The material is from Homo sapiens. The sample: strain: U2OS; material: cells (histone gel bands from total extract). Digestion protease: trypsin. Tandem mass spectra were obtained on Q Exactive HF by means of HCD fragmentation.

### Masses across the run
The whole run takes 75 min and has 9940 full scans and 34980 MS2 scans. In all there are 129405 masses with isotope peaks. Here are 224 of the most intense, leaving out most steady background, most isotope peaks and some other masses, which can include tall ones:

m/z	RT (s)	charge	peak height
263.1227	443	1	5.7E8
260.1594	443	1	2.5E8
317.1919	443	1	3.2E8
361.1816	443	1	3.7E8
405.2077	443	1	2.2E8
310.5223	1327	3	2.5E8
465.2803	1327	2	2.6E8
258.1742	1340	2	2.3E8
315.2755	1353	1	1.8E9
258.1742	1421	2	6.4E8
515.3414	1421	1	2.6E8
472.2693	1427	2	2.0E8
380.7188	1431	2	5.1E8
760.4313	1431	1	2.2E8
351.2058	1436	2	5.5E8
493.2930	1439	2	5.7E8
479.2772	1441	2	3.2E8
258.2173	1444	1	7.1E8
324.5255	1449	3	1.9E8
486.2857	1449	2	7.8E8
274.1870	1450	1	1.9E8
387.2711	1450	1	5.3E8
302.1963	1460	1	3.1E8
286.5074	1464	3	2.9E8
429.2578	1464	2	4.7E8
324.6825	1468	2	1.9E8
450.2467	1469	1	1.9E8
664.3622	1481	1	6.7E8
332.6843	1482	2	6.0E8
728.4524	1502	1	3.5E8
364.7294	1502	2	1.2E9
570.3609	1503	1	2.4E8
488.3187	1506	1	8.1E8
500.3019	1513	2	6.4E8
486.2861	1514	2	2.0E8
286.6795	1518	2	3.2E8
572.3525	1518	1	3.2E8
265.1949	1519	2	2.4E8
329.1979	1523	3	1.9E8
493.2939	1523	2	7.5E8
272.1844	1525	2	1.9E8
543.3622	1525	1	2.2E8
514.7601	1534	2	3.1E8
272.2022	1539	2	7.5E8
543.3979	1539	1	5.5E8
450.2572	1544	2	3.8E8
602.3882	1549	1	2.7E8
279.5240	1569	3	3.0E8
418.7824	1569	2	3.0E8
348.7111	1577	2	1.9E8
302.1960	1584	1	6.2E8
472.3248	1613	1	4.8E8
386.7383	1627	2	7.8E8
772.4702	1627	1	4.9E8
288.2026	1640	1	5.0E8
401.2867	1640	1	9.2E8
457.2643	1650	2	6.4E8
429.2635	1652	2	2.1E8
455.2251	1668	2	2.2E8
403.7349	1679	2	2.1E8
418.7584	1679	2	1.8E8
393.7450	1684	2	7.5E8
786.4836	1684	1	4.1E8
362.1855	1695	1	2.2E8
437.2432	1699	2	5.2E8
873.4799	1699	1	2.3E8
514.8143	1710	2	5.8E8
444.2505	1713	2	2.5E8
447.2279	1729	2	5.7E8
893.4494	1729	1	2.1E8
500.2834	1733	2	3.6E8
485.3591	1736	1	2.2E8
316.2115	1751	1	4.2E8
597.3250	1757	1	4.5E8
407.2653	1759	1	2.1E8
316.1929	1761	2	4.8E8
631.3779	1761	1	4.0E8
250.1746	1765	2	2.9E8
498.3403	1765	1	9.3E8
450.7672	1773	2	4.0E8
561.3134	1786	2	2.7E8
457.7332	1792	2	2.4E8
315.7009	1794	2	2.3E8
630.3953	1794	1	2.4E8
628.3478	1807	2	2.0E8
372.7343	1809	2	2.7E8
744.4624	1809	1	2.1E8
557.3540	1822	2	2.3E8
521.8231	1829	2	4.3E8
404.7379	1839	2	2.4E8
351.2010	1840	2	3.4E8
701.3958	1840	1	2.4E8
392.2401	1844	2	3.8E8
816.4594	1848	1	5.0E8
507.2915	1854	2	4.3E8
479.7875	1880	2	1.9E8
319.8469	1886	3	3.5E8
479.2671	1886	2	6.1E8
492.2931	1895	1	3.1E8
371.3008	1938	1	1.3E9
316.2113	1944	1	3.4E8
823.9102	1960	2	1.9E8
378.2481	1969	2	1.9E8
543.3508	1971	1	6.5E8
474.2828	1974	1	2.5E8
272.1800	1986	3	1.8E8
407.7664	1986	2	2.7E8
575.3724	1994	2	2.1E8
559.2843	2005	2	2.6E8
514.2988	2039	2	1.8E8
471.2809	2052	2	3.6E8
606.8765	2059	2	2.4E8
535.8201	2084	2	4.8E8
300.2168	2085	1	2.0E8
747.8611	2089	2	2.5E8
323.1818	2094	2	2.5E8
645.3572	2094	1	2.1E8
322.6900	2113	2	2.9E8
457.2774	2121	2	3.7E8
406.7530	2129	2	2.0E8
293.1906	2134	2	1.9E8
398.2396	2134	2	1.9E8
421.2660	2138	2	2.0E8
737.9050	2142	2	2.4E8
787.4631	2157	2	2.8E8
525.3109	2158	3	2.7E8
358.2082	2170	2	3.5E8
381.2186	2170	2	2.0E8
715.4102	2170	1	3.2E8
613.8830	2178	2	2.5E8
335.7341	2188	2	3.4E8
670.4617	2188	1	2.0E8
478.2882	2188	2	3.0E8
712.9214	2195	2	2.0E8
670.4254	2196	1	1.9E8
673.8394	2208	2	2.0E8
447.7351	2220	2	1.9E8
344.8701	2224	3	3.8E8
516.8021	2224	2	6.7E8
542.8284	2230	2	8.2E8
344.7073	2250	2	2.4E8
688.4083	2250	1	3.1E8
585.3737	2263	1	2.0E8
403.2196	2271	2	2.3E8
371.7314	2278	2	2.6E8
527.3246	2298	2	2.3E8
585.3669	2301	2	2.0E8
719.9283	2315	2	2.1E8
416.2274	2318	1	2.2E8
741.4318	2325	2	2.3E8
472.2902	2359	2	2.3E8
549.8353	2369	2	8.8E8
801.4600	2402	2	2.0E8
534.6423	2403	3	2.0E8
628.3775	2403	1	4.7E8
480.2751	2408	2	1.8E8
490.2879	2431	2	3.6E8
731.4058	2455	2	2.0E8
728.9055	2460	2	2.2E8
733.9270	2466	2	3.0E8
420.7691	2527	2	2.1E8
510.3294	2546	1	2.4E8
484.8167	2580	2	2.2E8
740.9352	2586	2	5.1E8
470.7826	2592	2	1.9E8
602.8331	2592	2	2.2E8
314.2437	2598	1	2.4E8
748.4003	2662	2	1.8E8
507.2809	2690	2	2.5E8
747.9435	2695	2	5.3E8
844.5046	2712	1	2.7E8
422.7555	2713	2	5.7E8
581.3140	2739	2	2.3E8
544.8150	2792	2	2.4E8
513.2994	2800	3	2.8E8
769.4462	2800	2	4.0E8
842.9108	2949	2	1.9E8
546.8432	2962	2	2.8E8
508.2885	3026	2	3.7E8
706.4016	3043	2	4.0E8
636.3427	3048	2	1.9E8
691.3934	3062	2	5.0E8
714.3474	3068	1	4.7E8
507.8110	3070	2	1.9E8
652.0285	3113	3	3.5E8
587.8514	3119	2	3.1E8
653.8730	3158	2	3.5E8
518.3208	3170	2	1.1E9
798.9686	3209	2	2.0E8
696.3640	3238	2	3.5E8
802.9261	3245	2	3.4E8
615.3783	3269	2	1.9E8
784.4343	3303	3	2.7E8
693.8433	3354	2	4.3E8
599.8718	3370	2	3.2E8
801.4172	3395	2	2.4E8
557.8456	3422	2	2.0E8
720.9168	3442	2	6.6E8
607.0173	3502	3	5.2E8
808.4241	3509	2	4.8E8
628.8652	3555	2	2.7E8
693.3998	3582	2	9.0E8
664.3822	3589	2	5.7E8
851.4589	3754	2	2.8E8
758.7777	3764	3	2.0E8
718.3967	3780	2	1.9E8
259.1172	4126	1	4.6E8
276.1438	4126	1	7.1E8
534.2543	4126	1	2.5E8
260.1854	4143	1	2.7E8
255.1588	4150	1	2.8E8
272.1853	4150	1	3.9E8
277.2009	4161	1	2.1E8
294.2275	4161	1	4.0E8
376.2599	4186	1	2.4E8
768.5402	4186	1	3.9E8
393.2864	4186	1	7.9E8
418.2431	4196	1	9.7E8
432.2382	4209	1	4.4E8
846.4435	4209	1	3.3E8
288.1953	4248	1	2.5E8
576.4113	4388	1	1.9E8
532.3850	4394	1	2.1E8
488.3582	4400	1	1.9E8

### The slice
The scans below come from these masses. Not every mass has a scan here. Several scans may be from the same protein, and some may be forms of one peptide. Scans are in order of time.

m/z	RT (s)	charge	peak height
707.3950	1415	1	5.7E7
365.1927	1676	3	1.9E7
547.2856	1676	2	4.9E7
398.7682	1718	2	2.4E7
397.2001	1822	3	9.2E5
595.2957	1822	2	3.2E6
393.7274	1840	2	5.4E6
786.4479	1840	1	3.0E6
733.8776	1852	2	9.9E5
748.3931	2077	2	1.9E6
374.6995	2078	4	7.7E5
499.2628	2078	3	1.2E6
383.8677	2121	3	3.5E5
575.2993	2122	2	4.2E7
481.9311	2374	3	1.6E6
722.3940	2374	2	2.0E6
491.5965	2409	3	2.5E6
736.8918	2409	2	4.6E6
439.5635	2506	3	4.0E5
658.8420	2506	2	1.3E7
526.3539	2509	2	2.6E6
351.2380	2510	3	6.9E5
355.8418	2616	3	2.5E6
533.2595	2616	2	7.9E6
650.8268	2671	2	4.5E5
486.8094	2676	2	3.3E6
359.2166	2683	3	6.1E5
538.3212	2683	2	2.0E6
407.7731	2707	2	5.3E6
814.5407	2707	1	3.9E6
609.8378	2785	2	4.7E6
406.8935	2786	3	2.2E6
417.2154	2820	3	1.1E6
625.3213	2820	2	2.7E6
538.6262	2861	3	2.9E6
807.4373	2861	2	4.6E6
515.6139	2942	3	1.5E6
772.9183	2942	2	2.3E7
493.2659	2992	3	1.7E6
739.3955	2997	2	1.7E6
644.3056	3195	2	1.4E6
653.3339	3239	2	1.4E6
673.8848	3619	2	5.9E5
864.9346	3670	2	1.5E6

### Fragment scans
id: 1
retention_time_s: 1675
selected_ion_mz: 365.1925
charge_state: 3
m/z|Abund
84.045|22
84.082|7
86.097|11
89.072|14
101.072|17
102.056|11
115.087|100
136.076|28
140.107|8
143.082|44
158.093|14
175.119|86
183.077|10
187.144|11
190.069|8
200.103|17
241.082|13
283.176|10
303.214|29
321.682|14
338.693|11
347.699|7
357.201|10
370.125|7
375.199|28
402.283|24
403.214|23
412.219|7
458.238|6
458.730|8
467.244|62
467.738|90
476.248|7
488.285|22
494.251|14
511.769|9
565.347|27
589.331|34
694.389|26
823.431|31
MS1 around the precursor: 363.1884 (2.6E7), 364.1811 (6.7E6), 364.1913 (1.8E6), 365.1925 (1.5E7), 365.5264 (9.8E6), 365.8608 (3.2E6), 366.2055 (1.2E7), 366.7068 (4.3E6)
Ranked matches:
- AAQEEYVKR | very high, 99%
Source protein: Fructose-bisphosphate aldolase A (ALDOA, P04075)
Ions assigned: 84.05: imm E-H2O, 84.08: imm K-NH3, 101.07: imm Q, 102.06: imm E, 115.09: a2+, 136.08: imm Y, 143.08: b2+, 158.09: y1-NH3+, 175.12: y1+, 200.10: int AQ, 283.18: y4++, 303.21: y2+, 338.69: y5-H2O++, 347.70: y5++, 402.28: y3+, 403.21: y6-H2O++, 412.22: y6++, 467.24: y7-H2O++, 467.74: y7-NH3++, 476.25: y7++, 511.77: y8++, 565.35: y4+, 694.39: y5+, 823.43: y6+

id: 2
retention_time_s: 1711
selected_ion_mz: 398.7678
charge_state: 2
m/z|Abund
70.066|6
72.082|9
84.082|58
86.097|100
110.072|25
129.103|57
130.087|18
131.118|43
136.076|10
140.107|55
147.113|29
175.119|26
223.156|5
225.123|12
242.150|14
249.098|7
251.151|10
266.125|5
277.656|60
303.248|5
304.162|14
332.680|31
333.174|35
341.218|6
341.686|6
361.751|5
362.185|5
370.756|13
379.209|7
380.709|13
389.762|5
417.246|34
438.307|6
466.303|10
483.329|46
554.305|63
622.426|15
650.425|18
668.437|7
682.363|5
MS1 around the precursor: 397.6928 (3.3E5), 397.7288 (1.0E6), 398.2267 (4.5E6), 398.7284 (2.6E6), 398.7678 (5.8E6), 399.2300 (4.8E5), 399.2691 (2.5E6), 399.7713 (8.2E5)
Ranked matches: no reliable match

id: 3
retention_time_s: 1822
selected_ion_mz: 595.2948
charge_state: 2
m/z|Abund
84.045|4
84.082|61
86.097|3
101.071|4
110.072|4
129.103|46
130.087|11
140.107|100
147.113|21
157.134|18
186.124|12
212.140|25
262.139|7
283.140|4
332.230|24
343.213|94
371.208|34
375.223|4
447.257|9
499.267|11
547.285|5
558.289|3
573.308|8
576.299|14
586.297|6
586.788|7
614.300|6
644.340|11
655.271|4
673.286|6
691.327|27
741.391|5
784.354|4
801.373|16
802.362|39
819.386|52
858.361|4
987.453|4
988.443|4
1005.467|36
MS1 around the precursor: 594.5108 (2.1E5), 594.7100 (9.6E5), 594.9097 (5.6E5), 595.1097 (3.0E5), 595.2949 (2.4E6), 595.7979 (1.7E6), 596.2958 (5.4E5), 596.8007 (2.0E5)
Ranked matches:
- K(prop)WQDEDGKK | high, 90%
Source protein: Large ribosomal subunit protein uL3 (RPL3, P39023)
Ions assigned: 84.05: imm E-H2O, 84.08: imm K-NH3, 101.07: imm Q, 129.10: y1-H2O+, 130.09: y1-NH3+, 147.11: y1+, 157.13: a1+, 186.12: int GK, 332.23: y3+, 343.21: a2+, 371.21: b2+, 447.26: y4+, 499.27: b3+, 558.29: y5-H2O+, 576.30: y5+, 586.30: parent-H2O++, 586.79: parent-NH3++, 614.30: b4+, 691.33: y6+, 801.37: y7-H2O+, 802.36: y7-NH3+, 819.39: y7+, 858.36: b6+, 987.45: y8-H2O+, 988.44: y8-NH3+, 1005.47: y8+

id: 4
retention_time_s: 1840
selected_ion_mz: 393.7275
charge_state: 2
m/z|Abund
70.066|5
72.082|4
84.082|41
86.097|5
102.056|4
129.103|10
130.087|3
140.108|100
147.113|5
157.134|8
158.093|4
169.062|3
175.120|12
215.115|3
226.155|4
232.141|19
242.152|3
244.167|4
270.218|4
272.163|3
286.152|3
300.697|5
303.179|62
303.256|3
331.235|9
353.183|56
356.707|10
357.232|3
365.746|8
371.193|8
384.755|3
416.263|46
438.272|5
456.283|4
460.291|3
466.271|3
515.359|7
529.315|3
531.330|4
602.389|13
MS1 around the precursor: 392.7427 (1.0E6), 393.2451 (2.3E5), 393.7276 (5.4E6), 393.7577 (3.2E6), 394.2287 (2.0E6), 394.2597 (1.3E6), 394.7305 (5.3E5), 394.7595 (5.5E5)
Ranked matches:
- EGK(prop)IAGR | high, 90%
Source protein: RuvB-like 2 (RUVBL2, Q9Y230)
Ions assigned: 86.10: imm L/I, 102.06: a1+, 158.09: y1-NH3+, 169.06: b2-H2O+, 175.12: y1+, 215.12: y2-NH3+, 232.14: y2+, 242.15: int GK(prop), 286.15: y3-NH3+, 300.70: y5++, 303.18: y3+, 353.18: b3-H2O+, 371.19: b3+, 416.26: y4+, 466.27: b4-H2O+

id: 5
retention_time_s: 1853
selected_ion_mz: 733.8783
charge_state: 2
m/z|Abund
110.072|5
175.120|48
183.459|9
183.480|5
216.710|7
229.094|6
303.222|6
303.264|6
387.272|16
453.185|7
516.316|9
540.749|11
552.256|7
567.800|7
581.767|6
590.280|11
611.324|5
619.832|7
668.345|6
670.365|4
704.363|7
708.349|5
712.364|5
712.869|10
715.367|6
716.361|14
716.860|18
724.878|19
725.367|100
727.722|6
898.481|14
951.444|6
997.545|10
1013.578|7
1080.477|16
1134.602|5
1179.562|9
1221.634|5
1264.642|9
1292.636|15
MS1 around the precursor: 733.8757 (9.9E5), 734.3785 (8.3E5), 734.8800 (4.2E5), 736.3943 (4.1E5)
Ranked matches:
- NNSHVNREEVIR | very high, 99%
Source protein: THUMP domain-containing protein 1 (THUMPD1, Q9NXG2)
Ions assigned: 110.07: imm H, 175.12: y1+, 229.09: b2+, 387.27: y3+, 453.19: b4+, 516.32: y4+, 540.75: b9++, 552.26: b5+, 567.80: y9-NH3++, 581.77: b10-NH3++, 590.28: b10++, 611.32: y10-NH3++, 619.83: y10++, 668.35: y11-NH3++, 724.88: parent-H2O++, 725.37: parent-NH3++, 898.48: y7-NH3+, 951.44: b8+, 997.55: y8-NH3+, 1080.48: b9+, 1134.60: y9-NH3+, 1179.56: b10+, 1221.63: y10-NH3+, 1264.64: a11+, 1292.64: b11+

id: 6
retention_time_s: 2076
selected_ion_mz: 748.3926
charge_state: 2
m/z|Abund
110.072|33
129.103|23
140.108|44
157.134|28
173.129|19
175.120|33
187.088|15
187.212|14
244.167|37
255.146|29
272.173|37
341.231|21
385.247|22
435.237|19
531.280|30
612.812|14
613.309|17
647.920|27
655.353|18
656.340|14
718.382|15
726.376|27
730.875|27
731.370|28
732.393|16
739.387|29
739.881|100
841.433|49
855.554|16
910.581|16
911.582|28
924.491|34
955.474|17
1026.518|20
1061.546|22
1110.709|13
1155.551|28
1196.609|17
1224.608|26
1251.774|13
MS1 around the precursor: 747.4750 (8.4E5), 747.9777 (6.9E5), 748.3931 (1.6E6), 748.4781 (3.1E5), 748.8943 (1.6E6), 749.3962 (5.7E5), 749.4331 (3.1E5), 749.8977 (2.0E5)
Ranked matches:
- ALREANPTAHYPR | very high, 99%
Source protein: Necdin (NDN, Q99608)
Ions assigned: 110.07: imm H, 157.13: a2+, 175.12: y1+, 255.15: y2-NH3+, 272.17: y2+, 341.23: b3+, 435.24: y3+, 531.28: b10++, 612.81: b11++, 613.31: b11++ isotope, 655.35: b6+, 656.34: y11++, 726.38: y6-H2O+, 739.39: parent-H2O++, 739.88: parent-NH3++, 841.43: y7+, 924.49: b9+, 955.47: y8+, 1026.52: y9+, 1061.55: b10+, 1155.55: y10+, 1224.61: b11+

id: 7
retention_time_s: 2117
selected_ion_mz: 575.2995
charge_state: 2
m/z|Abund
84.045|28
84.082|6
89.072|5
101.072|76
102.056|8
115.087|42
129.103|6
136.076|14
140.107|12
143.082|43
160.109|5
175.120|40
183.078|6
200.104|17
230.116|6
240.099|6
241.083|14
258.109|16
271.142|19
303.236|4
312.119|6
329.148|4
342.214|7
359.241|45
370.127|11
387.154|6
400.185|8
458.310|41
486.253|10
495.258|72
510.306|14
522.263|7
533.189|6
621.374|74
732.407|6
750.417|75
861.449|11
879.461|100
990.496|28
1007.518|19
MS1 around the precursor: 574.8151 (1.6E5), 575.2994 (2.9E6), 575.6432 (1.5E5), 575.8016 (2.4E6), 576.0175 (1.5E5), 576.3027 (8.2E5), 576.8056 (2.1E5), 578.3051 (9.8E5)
Compared with scan 1, the neutral mass is about 56.03 Da heavier. Shared peaks include scan 1's b2+ and y1+. Moved by the same mass: scan 1's y2+ to 359.24, y3+ to 458.31, y4+ to 621.37, y5+ to 750.42, y6+ to 879.46.
Ranked matches:
- AAQEEYVK(prop)R | high, 90%
Source protein: Fructose-bisphosphate aldolase A (ALDOA, P04075)
Ions assigned: 84.05: imm E-H2O, 101.07: imm Q, 102.06: imm E, 115.09: a2+, 136.08: imm Y, 143.08: b2+, 175.12: y1+, 200.10: int AQ, 230.12: int QE-CO, 240.10: int QE-H2O, 258.11: int QE, 271.14: b3+, 329.15: int AQE, 342.21: y2-NH3+, 359.24: y2+, 387.15: int QEE, 400.19: b4+, 458.31: y3+, 495.26: y7-H2O++, 621.37: y4+, 732.41: y5-H2O+, 750.42: y5+, 861.45: y6-H2O+, 879.46: y6+, 990.50: y7-NH3+, 1007.52: y7+

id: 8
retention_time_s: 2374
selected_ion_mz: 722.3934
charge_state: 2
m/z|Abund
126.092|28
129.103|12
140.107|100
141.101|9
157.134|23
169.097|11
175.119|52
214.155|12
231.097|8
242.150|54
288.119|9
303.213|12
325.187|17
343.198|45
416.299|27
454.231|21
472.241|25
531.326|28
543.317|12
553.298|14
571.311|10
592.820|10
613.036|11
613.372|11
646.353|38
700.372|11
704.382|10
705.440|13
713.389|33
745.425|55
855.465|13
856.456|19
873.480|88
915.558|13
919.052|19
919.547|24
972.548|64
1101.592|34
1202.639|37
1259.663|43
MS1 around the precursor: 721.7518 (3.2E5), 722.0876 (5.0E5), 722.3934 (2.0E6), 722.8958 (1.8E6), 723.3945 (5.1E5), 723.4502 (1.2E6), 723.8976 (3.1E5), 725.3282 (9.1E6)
Ranked matches:
- K(prop)GTEVQVDDIKR | high, 85%
Source protein: RuvB-like 2 (RUVBL2, Q9Y230)
Ions assigned: 157.13: a1+, 175.12: y1+, 214.16: a2+, 231.10: int TE, 242.15: b2+, 288.12: int GTE, 303.21: y2+, 325.19: b3-H2O+, 343.20: b3+, 416.30: y3+, 454.23: b4-H2O+, 472.24: b4+, 531.33: y4+, 543.32: a5+, 553.30: b5-H2O+, 571.31: b5+, 592.82: y10-H2O++, 646.35: y5+, 713.39: parent-H2O++, 745.43: y6+, 855.47: y7-H2O+, 856.46: y7-NH3+, 873.48: y7+, 972.55: y8+, 1101.59: y9+, 1202.64: y10+, 1259.66: y11+

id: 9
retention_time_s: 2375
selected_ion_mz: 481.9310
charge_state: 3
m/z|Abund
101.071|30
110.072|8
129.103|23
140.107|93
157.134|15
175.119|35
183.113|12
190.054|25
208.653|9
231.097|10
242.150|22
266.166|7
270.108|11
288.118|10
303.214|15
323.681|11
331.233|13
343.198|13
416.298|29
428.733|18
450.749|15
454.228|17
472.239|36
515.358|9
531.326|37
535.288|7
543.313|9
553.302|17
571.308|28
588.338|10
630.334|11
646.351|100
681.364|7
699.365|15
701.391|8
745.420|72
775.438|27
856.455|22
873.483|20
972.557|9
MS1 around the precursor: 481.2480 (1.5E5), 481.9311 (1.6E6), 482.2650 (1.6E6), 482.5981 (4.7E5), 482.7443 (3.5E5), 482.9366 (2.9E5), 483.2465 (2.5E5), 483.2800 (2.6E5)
Same neutral mass as scan 8, in a different charge state and at about the same time. A modification may sit on another residue here, which would move the fragments between the two sites. Recurring here: that scan's y1+, y2+, y3+, y4+, y5+, y6+, y7+ and y8+.
Ranked matches:
- (prop)-KGTEVQVDDIKR | high, 85%
Source protein: RuvB-like 2 (RUVBL2, Q9Y230)
Ions assigned: 101.07: imm Q, 157.13: a1+, 175.12: y1+, 208.65: y3++, 231.10: int TE, 242.15: b2+, 266.17: y4++, 270.11: int GTE-H2O, 288.12: int GTE, 303.21: y2+, 323.68: y5++, 343.20: b3+, 416.30: y3+, 428.73: y7-NH3++, 454.23: b4-H2O+, 472.24: b4+, 531.33: y4+, 543.31: a5+, 553.30: b5-H2O+, 571.31: b5+, 630.33: y11++, 646.35: y5+, 699.37: b6+, 745.42: y6+, 856.46: y7-NH3+, 873.48: y7+, 972.56: y8+

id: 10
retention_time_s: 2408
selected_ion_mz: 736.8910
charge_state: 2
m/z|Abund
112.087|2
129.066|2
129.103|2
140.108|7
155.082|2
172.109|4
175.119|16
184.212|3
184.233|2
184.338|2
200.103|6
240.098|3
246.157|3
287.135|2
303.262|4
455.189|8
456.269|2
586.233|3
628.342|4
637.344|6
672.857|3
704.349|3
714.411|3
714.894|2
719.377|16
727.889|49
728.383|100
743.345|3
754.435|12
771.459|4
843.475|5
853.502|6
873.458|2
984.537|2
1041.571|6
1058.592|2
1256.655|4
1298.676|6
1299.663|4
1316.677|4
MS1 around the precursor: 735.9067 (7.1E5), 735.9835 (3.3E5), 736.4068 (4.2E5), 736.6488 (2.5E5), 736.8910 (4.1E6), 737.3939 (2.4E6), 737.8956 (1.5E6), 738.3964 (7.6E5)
Ranked matches:
- QASQGMVGQLAARR | high, 90%
Source protein: RuvB-like 2 (RUVBL2, Q9Y230)
Ions assigned: 112.09: imm R-NH3, 172.11: a2+, 175.12: y1+, 200.10: b2+, 287.14: b3+, 455.19: b5-NH3+, 456.27: y4-NH3+, 586.23: b6-NH3+, 628.34: y12-H2O++, 637.34: y12++, 672.86: y13++, 727.89: parent-H2O++, 728.38: parent-NH3++, 754.44: y7-NH3+, 771.46: y7+, 853.50: y8-NH3+, 984.54: y9-NH3+, 1041.57: y10-NH3+, 1058.59: y10+, 1256.66: y12-NH3+, 1298.68: b13+

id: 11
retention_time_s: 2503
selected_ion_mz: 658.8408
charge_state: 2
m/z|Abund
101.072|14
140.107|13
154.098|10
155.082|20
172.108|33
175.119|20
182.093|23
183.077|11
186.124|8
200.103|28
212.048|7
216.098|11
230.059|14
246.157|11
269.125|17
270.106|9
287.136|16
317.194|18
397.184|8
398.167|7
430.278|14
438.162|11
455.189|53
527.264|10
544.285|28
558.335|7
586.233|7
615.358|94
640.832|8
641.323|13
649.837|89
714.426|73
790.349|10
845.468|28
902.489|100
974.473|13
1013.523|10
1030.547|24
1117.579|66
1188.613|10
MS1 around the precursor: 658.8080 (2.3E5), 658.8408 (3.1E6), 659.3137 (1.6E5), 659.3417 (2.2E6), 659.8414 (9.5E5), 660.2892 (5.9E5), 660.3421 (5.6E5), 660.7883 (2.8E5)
Against scan 10, this peptide measures about 156.10 Da lighter. Recurring here: that scan's b2+, b3+ and y1+. Moved by the same mass: scan 10's y7+ to 615.36 (y6+ here), y10+ to 902.49 (y9+ here).
Ranked matches:
- QASQGMVGQLAAR | very high, 99%
Source protein: RuvB-like 2 (RUVBL2, Q9Y230)
Ions assigned: 101.07: a1+, 172.11: a2+, 175.12: y1+, 182.09: b2-H2O+, 183.08: b2-NH3+, 200.10: b2+, 216.10: int SQ, 246.16: y2+, 269.13: b3-H2O+, 270.11: b3-NH3+, 287.14: b3+, 317.19: y3+, 397.18: b4-H2O+, 398.17: b4-NH3+, 430.28: y4+, 455.19: b5-NH3+, 558.34: y5+, 586.23: b6-NH3+, 615.36: y6+, 649.84: parent-H2O++, 714.43: y7+, 845.47: y8+, 902.49: y9+, 1013.52: y10-NH3+, 1030.55: y10+, 1117.58: y11+, 1188.61: y12+

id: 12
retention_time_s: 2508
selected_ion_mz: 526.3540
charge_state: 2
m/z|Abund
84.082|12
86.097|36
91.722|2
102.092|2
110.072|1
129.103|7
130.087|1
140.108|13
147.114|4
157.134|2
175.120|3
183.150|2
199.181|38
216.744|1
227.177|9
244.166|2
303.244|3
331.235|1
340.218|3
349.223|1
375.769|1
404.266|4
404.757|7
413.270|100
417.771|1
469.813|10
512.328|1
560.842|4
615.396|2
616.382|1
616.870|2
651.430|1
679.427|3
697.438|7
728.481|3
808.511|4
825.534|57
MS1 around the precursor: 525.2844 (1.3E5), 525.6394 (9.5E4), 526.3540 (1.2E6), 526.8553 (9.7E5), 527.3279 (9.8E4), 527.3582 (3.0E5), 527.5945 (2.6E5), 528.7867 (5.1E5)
Ranked matches:
- LLPLRQK(prop)K | high, 90%
Source protein: Large ribosomal subunit protein uL3 (RPL3, P39023)
Ions assigned: 84.08: imm K-NH3, 86.10: imm L/I, 129.10: y1-H2O+, 130.09: y1-NH3+, 147.11: y1+, 199.18: a2+, 227.18: b2+, 331.24: y2+, 404.76: y6-NH3++, 413.27: y6++, 469.81: y7++, 615.40: y4+, 679.43: int PLRQK(prop), 728.48: y5+, 808.51: y6-NH3+, 825.53: y6+

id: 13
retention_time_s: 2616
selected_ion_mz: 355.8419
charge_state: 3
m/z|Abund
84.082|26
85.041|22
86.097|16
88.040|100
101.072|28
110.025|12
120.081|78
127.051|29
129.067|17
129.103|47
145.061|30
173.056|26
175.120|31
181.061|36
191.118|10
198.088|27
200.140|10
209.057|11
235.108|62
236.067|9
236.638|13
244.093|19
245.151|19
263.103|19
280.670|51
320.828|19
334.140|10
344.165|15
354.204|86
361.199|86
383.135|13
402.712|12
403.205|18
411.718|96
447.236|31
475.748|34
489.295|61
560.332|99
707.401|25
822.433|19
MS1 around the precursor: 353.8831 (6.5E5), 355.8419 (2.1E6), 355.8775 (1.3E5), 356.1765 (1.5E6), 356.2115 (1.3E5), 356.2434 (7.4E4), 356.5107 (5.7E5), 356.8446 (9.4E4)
Ranked matches:
- DGADFAKWR | very high, 99%
Source protein: Fructose-bisphosphate aldolase A (ALDOA, P04075) (or a close relative)
Ions assigned: 84.08: imm K-NH3, 88.04: a1+, 101.07: int GA-CO, 120.08: imm F, 129.07: int GA, 145.06: a2+, 173.06: b2+, 175.12: y1+, 200.14: int AK, 235.11: int DF-CO, 236.64: y3-NH3++, 244.09: b3+, 245.15: y3++, 263.10: int DF, 280.67: y4++, 334.14: int ADF, 354.20: y5++, 361.20: y2+, 402.71: y6-H2O++, 403.21: y6-NH3++, 411.72: y6++, 447.24: y7++, 475.75: y8++, 489.30: y3+, 560.33: y4+, 707.40: y5+, 822.43: y6+

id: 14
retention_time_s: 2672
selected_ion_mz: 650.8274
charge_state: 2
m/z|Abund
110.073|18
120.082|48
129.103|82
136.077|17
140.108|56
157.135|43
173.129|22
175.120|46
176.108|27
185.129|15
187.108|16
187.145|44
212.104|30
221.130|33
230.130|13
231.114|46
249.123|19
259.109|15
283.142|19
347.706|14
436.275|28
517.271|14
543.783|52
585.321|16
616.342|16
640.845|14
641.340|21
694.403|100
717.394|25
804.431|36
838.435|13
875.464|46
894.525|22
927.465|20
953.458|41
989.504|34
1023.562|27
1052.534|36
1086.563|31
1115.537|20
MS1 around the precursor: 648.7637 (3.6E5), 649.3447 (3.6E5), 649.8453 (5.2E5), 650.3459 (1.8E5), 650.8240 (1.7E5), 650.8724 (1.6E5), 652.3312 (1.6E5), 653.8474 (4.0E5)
Ranked matches:
- FTVDEK(prop)NYTK | very low, 35%
Source protein: Acireductone dioxygenase (ADI1, Q9BV57), if the peptide is right
Ions assigned: 120.08: imm F, 129.10: y1-H2O+, 136.08: imm Y, 221.13: a2+, 231.11: b2-H2O+, 249.12: b2+, 838.44: y6+, 953.46: y7+, 1052.53: y8+

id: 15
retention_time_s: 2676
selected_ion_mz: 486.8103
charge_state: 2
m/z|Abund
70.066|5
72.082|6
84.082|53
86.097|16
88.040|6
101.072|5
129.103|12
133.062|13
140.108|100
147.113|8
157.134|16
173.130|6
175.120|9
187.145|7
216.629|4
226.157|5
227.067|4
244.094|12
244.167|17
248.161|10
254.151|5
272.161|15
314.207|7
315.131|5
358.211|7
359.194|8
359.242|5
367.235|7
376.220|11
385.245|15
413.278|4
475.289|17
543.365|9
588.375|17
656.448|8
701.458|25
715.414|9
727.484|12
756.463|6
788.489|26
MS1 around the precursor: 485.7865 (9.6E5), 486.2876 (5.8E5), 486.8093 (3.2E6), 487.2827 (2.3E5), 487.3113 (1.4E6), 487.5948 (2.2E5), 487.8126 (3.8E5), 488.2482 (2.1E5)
Ranked matches:
- K(prop)SLLVQTK | high, 85%
Source protein: Large ribosomal subunit protein uL3 (RPL3, P39023)
Ions assigned: 72.08: imm V, 84.08: imm K-NH3, 86.10: imm L/I, 101.07: imm Q, 129.10: y1-H2O+, 147.11: y1+, 157.13: a1+, 244.17: a2+, 248.16: y2+, 254.15: b2-H2O+, 272.16: b2+, 314.21: int SLL, 358.21: y3-H2O+, 359.19: y3-NH3+, 367.24: b3-H2O+, 376.22: y3+, 385.25: b3+, 413.28: int SLLV, 475.29: y4+, 588.38: y5+, 701.46: y6+, 788.49: y7+

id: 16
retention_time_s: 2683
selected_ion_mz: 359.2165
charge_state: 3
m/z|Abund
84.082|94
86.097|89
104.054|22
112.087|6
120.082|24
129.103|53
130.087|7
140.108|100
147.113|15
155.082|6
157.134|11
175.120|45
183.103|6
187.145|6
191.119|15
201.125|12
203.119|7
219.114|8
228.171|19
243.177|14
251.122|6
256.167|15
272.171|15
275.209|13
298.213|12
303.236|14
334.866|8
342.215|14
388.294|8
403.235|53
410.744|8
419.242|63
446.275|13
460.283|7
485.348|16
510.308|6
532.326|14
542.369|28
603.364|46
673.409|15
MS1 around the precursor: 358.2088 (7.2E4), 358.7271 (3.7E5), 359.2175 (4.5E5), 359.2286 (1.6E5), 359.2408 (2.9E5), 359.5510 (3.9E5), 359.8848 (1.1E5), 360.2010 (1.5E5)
Ranked matches:
- K(prop)AFMGPLKK | high, 85%
Source protein: Large ribosomal subunit protein uL3 (RPL3, P39023)
Ions assigned: 84.08: imm K-NH3, 86.10: imm L/I, 104.05: imm M, 120.08: imm F, 129.10: y1-H2O+, 130.09: y1-NH3+, 147.11: y1+, 157.13: a1+, 228.17: a2+, 243.18: y4++, 256.17: b2+, 275.21: y2+, 388.29: y3+, 403.24: b3+, 410.74: y7++, 485.35: y4+, 542.37: y5+, 673.41: y6+

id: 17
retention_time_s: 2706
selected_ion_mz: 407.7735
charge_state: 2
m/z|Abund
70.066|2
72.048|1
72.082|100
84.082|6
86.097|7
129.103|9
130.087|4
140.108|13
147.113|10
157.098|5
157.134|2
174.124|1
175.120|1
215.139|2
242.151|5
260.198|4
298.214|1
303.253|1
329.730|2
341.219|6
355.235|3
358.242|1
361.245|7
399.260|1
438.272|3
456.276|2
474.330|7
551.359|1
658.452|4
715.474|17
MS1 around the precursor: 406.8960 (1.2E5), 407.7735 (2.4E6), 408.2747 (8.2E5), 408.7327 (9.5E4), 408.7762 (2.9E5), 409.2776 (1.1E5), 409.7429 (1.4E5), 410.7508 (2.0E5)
Ranked matches:
- VGK(prop)LTLK | high, 90%
Source protein: RuvB-like 2 (RUVBL2, Q9Y230)
Ions assigned: 72.08: imm V, 84.08: imm K-NH3, 86.10: imm L/I, 129.10: a2+, 130.09: y1-NH3+, 147.11: y1+, 157.10: b2+, 215.14: int LT, 242.15: int GK(prop), 260.20: y2+, 298.21: int K(prop)L, 329.73: y5++, 341.22: b3+, 355.24: int GK(prop)L, 358.24: y6++, 361.25: y3+, 399.26: parent-NH3++, 474.33: y4+, 658.45: y5+, 715.47: y6+

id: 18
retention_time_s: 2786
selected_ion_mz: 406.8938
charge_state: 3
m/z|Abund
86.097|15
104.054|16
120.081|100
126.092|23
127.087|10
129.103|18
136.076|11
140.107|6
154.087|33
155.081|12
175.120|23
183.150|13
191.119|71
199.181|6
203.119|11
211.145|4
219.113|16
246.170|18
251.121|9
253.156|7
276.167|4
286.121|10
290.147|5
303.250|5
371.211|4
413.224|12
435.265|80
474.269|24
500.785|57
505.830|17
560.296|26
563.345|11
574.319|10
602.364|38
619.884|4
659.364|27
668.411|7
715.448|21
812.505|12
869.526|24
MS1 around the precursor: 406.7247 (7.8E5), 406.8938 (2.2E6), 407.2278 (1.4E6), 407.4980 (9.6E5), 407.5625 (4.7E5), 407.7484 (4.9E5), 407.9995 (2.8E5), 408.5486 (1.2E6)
Ranked matches:
- AFMGPLKK(prop)DR | high, 90%
Source protein: Large ribosomal subunit protein uL3 (RPL3, P39023)
Ions assigned: 86.10: imm L/I, 104.05: imm M, 120.08: imm F, 127.09: int GP-CO, 155.08: int GP, 175.12: y1+, 183.15: int PL-CO, 191.12: a2+, 211.15: int PL, 219.11: b2+, 286.12: int MGP, 290.15: y2+, 435.27: y7++, 474.27: y3+, 500.79: y8++, 574.32: y9++, 602.36: y4+, 715.45: y5+, 812.51: y6+, 869.53: y7+

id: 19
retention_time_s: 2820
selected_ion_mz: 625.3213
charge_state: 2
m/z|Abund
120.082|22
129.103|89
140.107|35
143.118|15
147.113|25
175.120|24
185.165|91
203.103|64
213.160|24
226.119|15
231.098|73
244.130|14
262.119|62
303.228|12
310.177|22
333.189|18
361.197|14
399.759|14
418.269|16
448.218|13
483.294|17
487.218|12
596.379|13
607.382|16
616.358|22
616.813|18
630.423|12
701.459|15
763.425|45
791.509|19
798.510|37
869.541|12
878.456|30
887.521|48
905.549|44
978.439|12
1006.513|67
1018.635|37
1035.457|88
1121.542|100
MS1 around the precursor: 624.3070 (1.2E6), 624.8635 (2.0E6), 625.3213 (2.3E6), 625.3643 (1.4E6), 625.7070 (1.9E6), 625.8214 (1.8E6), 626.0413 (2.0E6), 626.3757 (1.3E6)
Ranked matches:
- KDGADFAK(prop)WR | high, 90%
Source protein: Fructose-bisphosphate aldolase A (ALDOA, P04075) (or a close relative)
Ions assigned: 120.08: imm F, 175.12: y1+, 226.12: b2-H2O+, 244.13: b2+, 361.20: y2+, 487.22: b5+, 616.36: y4+, 616.81: parent-NH3++, 763.43: y5+, 878.46: y6+, 1006.51: y8+, 1121.54: y9+

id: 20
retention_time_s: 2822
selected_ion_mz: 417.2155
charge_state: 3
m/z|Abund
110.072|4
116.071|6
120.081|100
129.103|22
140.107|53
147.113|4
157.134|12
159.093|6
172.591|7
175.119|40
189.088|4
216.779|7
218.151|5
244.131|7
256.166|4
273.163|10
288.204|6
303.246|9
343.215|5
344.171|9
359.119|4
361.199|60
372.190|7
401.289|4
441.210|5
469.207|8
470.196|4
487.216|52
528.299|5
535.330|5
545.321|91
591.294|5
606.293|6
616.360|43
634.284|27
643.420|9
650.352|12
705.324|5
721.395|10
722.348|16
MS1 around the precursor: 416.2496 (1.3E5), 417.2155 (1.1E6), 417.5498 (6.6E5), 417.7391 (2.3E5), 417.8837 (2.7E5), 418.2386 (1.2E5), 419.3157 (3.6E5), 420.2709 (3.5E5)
Same neutral mass as scan 19, in a different charge state and at about the same time. The peaks in common include that scan's b2+, b5+, y1+, y2+ and y4+.
Ranked matches:
- KDGADFAK(prop)WR | high, 90%
Source protein: Fructose-bisphosphate aldolase A (ALDOA, P04075) (or a close relative)
Ions assigned: 120.08: imm F, 159.09: imm W, 172.59: y2-NH3++, 175.12: y1+, 244.13: b2+, 256.17: int AK(prop), 273.16: y3++, 344.17: y2-NH3+, 359.12: int DGAD, 361.20: y2+, 372.19: b4+, 469.21: b5-H2O+, 487.22: b5+, 528.30: y3-NH3+, 545.32: y3+, 606.29: a6+, 616.36: y4+, 634.28: b6+, 705.32: b7+

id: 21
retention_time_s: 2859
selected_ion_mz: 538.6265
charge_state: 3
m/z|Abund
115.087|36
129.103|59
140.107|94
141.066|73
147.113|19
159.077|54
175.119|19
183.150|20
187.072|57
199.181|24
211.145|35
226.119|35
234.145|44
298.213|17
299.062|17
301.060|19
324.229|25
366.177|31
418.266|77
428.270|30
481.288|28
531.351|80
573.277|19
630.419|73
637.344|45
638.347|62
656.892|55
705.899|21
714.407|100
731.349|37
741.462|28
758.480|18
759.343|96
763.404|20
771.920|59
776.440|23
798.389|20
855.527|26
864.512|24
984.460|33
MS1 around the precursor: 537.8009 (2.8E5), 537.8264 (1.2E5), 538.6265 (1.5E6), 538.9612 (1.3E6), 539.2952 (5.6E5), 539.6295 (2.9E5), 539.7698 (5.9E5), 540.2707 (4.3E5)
Ranked matches:
- ADDGRPFPQVIK(prop)SK | high, 90%
Source protein: Fructose-bisphosphate aldolase A (ALDOA, P04075)
Ions assigned: 129.10: y1-H2O+, 147.11: y1+, 159.08: a2+, 187.07: b2+, 226.12: int PQ, 234.15: y2+, 298.21: int IK(prop), 418.27: y3+, 428.27: y7++, 531.35: y4+, 630.42: y5+, 656.89: y11++, 705.90: y12-NH3++, 714.41: y12++, 731.35: a7+, 758.48: y6+, 759.34: b7+, 763.40: y13-NH3++, 771.92: y13++, 855.53: y7+, 984.46: b9+

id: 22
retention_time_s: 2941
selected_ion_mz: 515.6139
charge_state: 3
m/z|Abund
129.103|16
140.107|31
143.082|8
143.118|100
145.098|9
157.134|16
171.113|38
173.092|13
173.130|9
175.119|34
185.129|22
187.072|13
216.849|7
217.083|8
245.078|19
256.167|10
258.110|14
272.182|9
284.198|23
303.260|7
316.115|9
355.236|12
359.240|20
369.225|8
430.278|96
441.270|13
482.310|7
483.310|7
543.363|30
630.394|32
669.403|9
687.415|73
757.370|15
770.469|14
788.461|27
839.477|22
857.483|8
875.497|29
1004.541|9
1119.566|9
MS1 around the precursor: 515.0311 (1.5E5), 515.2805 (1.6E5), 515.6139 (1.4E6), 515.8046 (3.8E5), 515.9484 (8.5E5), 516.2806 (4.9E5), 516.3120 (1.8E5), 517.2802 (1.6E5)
Ranked matches:
- GILAADESTGSIAK(prop)R | high, 90%
Source protein: Fructose-bisphosphate aldolase A (ALDOA, P04075)
Ions assigned: 143.08: int AA, 143.12: a2+, 157.13: int LA-CO, 171.11: b2+, 175.12: y1+, 185.13: int LA, 187.07: int AD, 217.08: int ES, 245.08: int DE, 256.17: int AK(prop), 258.11: int AAD, 272.18: y4++, 284.20: b3+, 316.12: int ADE, 355.24: b4+, 359.24: y2+, 430.28: y3+, 543.36: y4+, 630.39: y5+, 669.40: y6-H2O+, 687.42: y6+, 757.37: b8+, 788.46: y7+, 857.48: y8-H2O+, 875.50: y8+, 1004.54: y9+, 1119.57: y10+

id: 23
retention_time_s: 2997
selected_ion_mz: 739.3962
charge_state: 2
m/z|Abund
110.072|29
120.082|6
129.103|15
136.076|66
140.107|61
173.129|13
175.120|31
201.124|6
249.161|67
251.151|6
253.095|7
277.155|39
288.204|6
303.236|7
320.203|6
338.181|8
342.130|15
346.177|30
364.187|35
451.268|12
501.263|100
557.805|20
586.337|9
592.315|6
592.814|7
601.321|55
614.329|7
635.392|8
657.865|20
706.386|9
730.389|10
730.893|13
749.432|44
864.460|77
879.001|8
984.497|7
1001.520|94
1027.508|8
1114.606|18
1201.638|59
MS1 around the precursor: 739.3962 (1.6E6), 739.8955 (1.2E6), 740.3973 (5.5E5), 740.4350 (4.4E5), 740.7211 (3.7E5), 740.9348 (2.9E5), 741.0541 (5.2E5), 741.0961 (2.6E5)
Ranked matches:
- YLSLHDNK(prop)YIR | high, 90%
Source protein: WD repeat-containing protein 82 (WDR82, Q6UXN9)
Ions assigned: 110.07: imm H, 136.08: imm Y, 173.13: int LS-CO, 175.12: y1+, 201.12: int LS, 249.16: a2+, 251.15: int LH, 253.10: int HD, 277.16: b2+, 288.20: y2+, 338.18: int SLH, 346.18: b3-H2O+, 364.19: b3+, 451.27: y3+, 501.26: y7++, 557.81: y8++, 586.34: a5+, 592.32: y9-H2O++, 592.81: y9-NH3++, 601.32: y9++, 614.33: b5+, 635.39: y4+, 657.87: y10++, 730.39: parent-H2O++, 730.89: parent-H2O++ isotope, 749.43: y5+, 864.46: y6+, 984.50: y7-NH3+, 1001.52: y7+, 1114.61: y8+, 1201.64: y9+

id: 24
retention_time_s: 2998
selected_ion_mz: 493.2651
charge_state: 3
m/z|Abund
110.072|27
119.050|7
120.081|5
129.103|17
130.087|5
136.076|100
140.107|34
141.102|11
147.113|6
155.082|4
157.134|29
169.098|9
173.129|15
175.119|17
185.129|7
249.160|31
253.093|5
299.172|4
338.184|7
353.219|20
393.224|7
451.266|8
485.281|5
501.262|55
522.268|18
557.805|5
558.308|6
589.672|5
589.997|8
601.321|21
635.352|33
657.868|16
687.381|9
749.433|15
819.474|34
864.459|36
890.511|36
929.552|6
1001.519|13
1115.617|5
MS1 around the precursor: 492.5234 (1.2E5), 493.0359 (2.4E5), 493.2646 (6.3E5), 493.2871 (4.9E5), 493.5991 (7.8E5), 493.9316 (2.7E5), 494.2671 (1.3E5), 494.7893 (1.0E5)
Same neutral mass as scan 23, in a different charge state and at about the same time. Shared peaks include that scan's y3+, y5+, y6+, y7+, y7++, y8++, y9++ and y10++.
Ranked matches:
- YLSLHDNK(prop)YIR | high, 85%
Source protein: WD repeat-containing protein 82 (WDR82, Q6UXN9)
Ions assigned: 110.07: imm H, 136.08: imm Y, 175.12: y1+, 249.16: a2+, 253.09: int HD, 299.17: int NK(prop), 338.18: int SLH, 451.27: y3+, 501.26: y7++, 557.81: y8++, 558.31: y8++ isotope, 601.32: y9++, 657.87: y10++, 749.43: y5+, 864.46: y6+, 1001.52: y7+

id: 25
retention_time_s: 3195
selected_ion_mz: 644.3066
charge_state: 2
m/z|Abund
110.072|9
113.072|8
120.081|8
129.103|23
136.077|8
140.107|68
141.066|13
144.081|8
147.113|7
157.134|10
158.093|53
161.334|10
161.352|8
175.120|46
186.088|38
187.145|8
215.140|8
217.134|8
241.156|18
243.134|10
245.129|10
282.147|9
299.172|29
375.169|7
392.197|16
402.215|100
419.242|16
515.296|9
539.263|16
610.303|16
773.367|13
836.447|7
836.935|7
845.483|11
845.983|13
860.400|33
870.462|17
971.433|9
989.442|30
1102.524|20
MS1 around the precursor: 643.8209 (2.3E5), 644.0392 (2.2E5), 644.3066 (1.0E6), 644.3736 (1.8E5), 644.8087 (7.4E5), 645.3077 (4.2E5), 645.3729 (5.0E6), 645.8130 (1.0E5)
Ranked matches:
- NALESYAFNMK | very high, 99%
Source protein: Heat shock 70 kDa protein 1A (HSPA1A, P0DMV8) (or a close relative)
Ions assigned: 120.08: imm F, 129.10: y1-H2O+, 136.08: imm Y, 147.11: y1+, 158.09: a2+, 186.09: b2+, 215.14: int LE-CO, 243.13: int LE, 282.15: b3-NH3+, 299.17: b3+, 375.17: y3-NH3+, 392.20: y3+, 539.26: y4+, 610.30: y5+, 773.37: y6+, 860.40: y7+, 971.43: y8-H2O+, 989.44: y8+, 1102.52: y9+

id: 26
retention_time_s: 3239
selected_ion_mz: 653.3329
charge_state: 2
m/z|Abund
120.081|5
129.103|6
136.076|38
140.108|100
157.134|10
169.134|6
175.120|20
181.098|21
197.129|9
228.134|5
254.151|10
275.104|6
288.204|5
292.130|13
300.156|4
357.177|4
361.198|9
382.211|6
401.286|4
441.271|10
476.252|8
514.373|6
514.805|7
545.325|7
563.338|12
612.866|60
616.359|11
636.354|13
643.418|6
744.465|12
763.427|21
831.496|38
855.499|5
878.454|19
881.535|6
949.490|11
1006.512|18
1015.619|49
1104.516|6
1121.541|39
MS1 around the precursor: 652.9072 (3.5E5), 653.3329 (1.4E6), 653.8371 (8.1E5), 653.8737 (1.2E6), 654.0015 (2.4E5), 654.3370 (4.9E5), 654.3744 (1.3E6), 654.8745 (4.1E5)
Compared with scan 19, this peptide measures about 56.02 Da heavier. The peaks in common include that scan's y1+, y2+, y4+, y5+, y6+, y8+ and y9+. Shifted by that mass: that scan's b2+ to 300.16.
Ranked matches:
- K(prop)DGADFAK(prop)WR | moderate, 70%
- (prop)-KDGADFAK(prop)WR | very low, 20%
Source protein: Fructose-bisphosphate aldolase A (ALDOA, P04075) (or a close relative)
Ions assigned for the leading candidate: 120.08: imm F, 157.13: a1+, 175.12: y1+, 300.16: b2+, 357.18: b3+, 361.20: y2+, 545.33: y3+, 616.36: y4+, 763.43: y5+, 878.45: y6+, 949.49: y7+, 1006.51: y8+, 1104.52: y9-NH3+, 1121.54: y9+

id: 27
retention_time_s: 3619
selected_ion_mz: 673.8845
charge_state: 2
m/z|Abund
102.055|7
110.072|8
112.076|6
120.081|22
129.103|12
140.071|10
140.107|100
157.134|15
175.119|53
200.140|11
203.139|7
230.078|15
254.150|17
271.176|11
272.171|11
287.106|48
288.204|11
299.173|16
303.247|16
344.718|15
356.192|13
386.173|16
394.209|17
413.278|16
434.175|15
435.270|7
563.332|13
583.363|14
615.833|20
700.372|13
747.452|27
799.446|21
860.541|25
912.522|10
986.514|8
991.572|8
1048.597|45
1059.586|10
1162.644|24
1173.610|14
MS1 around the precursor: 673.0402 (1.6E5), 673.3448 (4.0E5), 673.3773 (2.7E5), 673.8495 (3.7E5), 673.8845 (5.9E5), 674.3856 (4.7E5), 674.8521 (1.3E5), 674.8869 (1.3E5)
Ranked matches:
- K(prop)NGMIK(prop)QFLR | moderate, 80%
- (prop)-KNGMIK(prop)QFLR | very low, 10%
Source protein: Cytosolic Fe-S cluster assembly factor NUBP1 (NUBP1, P53384)
Ions assigned for the leading candidate: 120.08: imm F, 157.13: a1+, 175.12: y1+, 271.18: a2+, 288.20: y2+, 299.17: b2+, 356.19: b3+, 435.27: y3+, 563.33: y4+, 747.45: y5+, 860.54: y6+, 991.57: y7+, 1048.60: y8+, 1059.59: b8+, 1162.64: y9+

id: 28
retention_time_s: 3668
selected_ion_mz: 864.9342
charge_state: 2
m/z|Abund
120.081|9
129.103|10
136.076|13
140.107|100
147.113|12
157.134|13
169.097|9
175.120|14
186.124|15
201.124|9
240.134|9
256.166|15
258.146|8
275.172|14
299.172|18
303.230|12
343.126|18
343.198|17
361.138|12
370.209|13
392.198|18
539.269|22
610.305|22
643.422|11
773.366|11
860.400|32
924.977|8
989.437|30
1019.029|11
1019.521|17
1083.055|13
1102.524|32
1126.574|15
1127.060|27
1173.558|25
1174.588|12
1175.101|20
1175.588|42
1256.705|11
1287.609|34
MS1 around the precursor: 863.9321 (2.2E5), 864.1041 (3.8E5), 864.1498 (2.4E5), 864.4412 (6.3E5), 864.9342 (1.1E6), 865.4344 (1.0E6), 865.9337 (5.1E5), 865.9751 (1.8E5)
Relative to scan 25, this peptide measures about 441.26 Da heavier. Shared peaks include that scan's y1+, y3+, y4+, y5+, y6+, y7+, y8+ and y9+.
Ranked matches:
- VSAK(prop)NALESYAFNMK | high, 90%
Source protein: Heat shock 70 kDa protein 1A (HSPA1A, P0DMV8)
Ions assigned: 120.08: imm F, 129.10: y1-H2O+, 136.08: imm Y, 147.11: y1+, 169.10: b2-H2O+, 240.13: b3-H2O+, 258.15: b3+, 299.17: int NAL, 343.20: int SAK(prop), 370.21: int AK(prop)N, 392.20: y3+, 539.27: y4+, 610.31: y5+, 773.37: y6+, 860.40: y7+, 989.44: y8+, 1102.52: y9+, 1173.56: y10+, 1287.61: y11+

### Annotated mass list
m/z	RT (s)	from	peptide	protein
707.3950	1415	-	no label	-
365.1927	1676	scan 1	AAQEEYVKR	ALDOA
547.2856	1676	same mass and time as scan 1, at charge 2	AAQEEYVKR	ALDOA
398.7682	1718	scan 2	no label	-
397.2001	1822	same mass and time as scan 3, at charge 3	K(prop)WQDEDGKK	RPL3
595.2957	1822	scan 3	K(prop)WQDEDGKK	RPL3
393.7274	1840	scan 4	EGK(prop)IAGR	RUVBL2
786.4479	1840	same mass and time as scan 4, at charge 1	EGK(prop)IAGR	RUVBL2
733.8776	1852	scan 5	NNSHVNREEVIR	THUMPD1
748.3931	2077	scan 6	ALREANPTAHYPR	NDN
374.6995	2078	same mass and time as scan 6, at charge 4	ALREANPTAHYPR	NDN
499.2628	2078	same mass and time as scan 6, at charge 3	ALREANPTAHYPR	NDN
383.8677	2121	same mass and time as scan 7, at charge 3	AAQEEYVK(prop)R	ALDOA
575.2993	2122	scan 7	AAQEEYVK(prop)R	ALDOA
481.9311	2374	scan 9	(prop)-KGTEVQVDDIKR	RUVBL2
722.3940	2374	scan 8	K(prop)GTEVQVDDIKR	RUVBL2
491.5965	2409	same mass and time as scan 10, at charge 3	QASQGMVGQLAARR	RUVBL2
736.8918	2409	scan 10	QASQGMVGQLAARR	RUVBL2
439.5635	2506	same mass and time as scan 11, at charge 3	QASQGMVGQLAAR	RUVBL2
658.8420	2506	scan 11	QASQGMVGQLAAR	RUVBL2
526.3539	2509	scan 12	LLPLRQK(prop)K	RPL3
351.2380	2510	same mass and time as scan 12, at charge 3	LLPLRQK(prop)K	RPL3
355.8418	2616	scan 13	DGADFAKWR	ALDOA (or a close relative)
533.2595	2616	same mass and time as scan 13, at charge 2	DGADFAKWR	ALDOA (or a close relative)
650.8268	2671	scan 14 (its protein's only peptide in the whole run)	FTVDEK(prop)NYTK (only a guess)	ADI1, if the peptide is right (rests on one peptide)
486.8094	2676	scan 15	K(prop)SLLVQTK	RPL3
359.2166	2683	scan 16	K(prop)AFMGPLKK	RPL3
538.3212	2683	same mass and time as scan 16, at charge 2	K(prop)AFMGPLKK	RPL3
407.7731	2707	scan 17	VGK(prop)LTLK	RUVBL2
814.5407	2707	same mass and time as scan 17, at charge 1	VGK(prop)LTLK	RUVBL2
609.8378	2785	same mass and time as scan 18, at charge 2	AFMGPLKK(prop)DR	RPL3
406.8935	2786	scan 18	AFMGPLKK(prop)DR	RPL3
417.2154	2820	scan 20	KDGADFAK(prop)WR	ALDOA (or a close relative)
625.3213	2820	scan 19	KDGADFAK(prop)WR	ALDOA (or a close relative)
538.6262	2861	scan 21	ADDGRPFPQVIK(prop)SK	ALDOA
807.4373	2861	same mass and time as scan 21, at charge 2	ADDGRPFPQVIK(prop)SK	ALDOA
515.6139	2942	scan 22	GILAADESTGSIAK(prop)R	ALDOA
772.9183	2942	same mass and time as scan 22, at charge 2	GILAADESTGSIAK(prop)R	ALDOA
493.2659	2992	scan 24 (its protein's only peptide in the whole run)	YLSLHDNK(prop)YIR	WDR82 (rests on one peptide)
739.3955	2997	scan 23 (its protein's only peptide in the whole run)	YLSLHDNK(prop)YIR	WDR82 (rests on one peptide)
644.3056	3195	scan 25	NALESYAFNMK	HSPA1A (or a close relative)
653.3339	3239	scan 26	K(prop)DGADFAK(prop)WR (site uncertain)	ALDOA (or a close relative)
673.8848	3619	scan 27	K(prop)NGMIK(prop)QFLR (site uncertain)	NUBP1
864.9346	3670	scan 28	VSAK(prop)NALESYAFNMK	HSPA1A

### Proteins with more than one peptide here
- Scans 1, 7, 13, 19, 20, 21, 22 and 26: 5 peptides of Fructose-bisphosphate aldolase A (ALDOA, P04075). These scans cover residues 29-43, 88-101, 140-149 and 323-331 of its 364 residues. 2 of the peptides could also come from a close relative.
- Scans 3, 12, 15, 16 and 18: 5 peptides of Large ribosomal subunit protein uL3 (RPL3, P39023). These scans cover residues 136-144, 170-177, 349-356 and 386-396 of its 403 residues.
- Scans 4, 8, 9, 10, 11 and 17: 5 peptides of RuvB-like 2 (RUVBL2, Q9Y230). These scans cover residues 41-54, 65-71, 158-164 and 417-428 of its 463 residues.
- Scans 25 and 28: 2 peptides of Heat shock 70 kDa protein 1A (HSPA1A, P0DMV8). These scans cover residues 536-550 of its 641 residues. 1 of the peptides could also come from a close relative.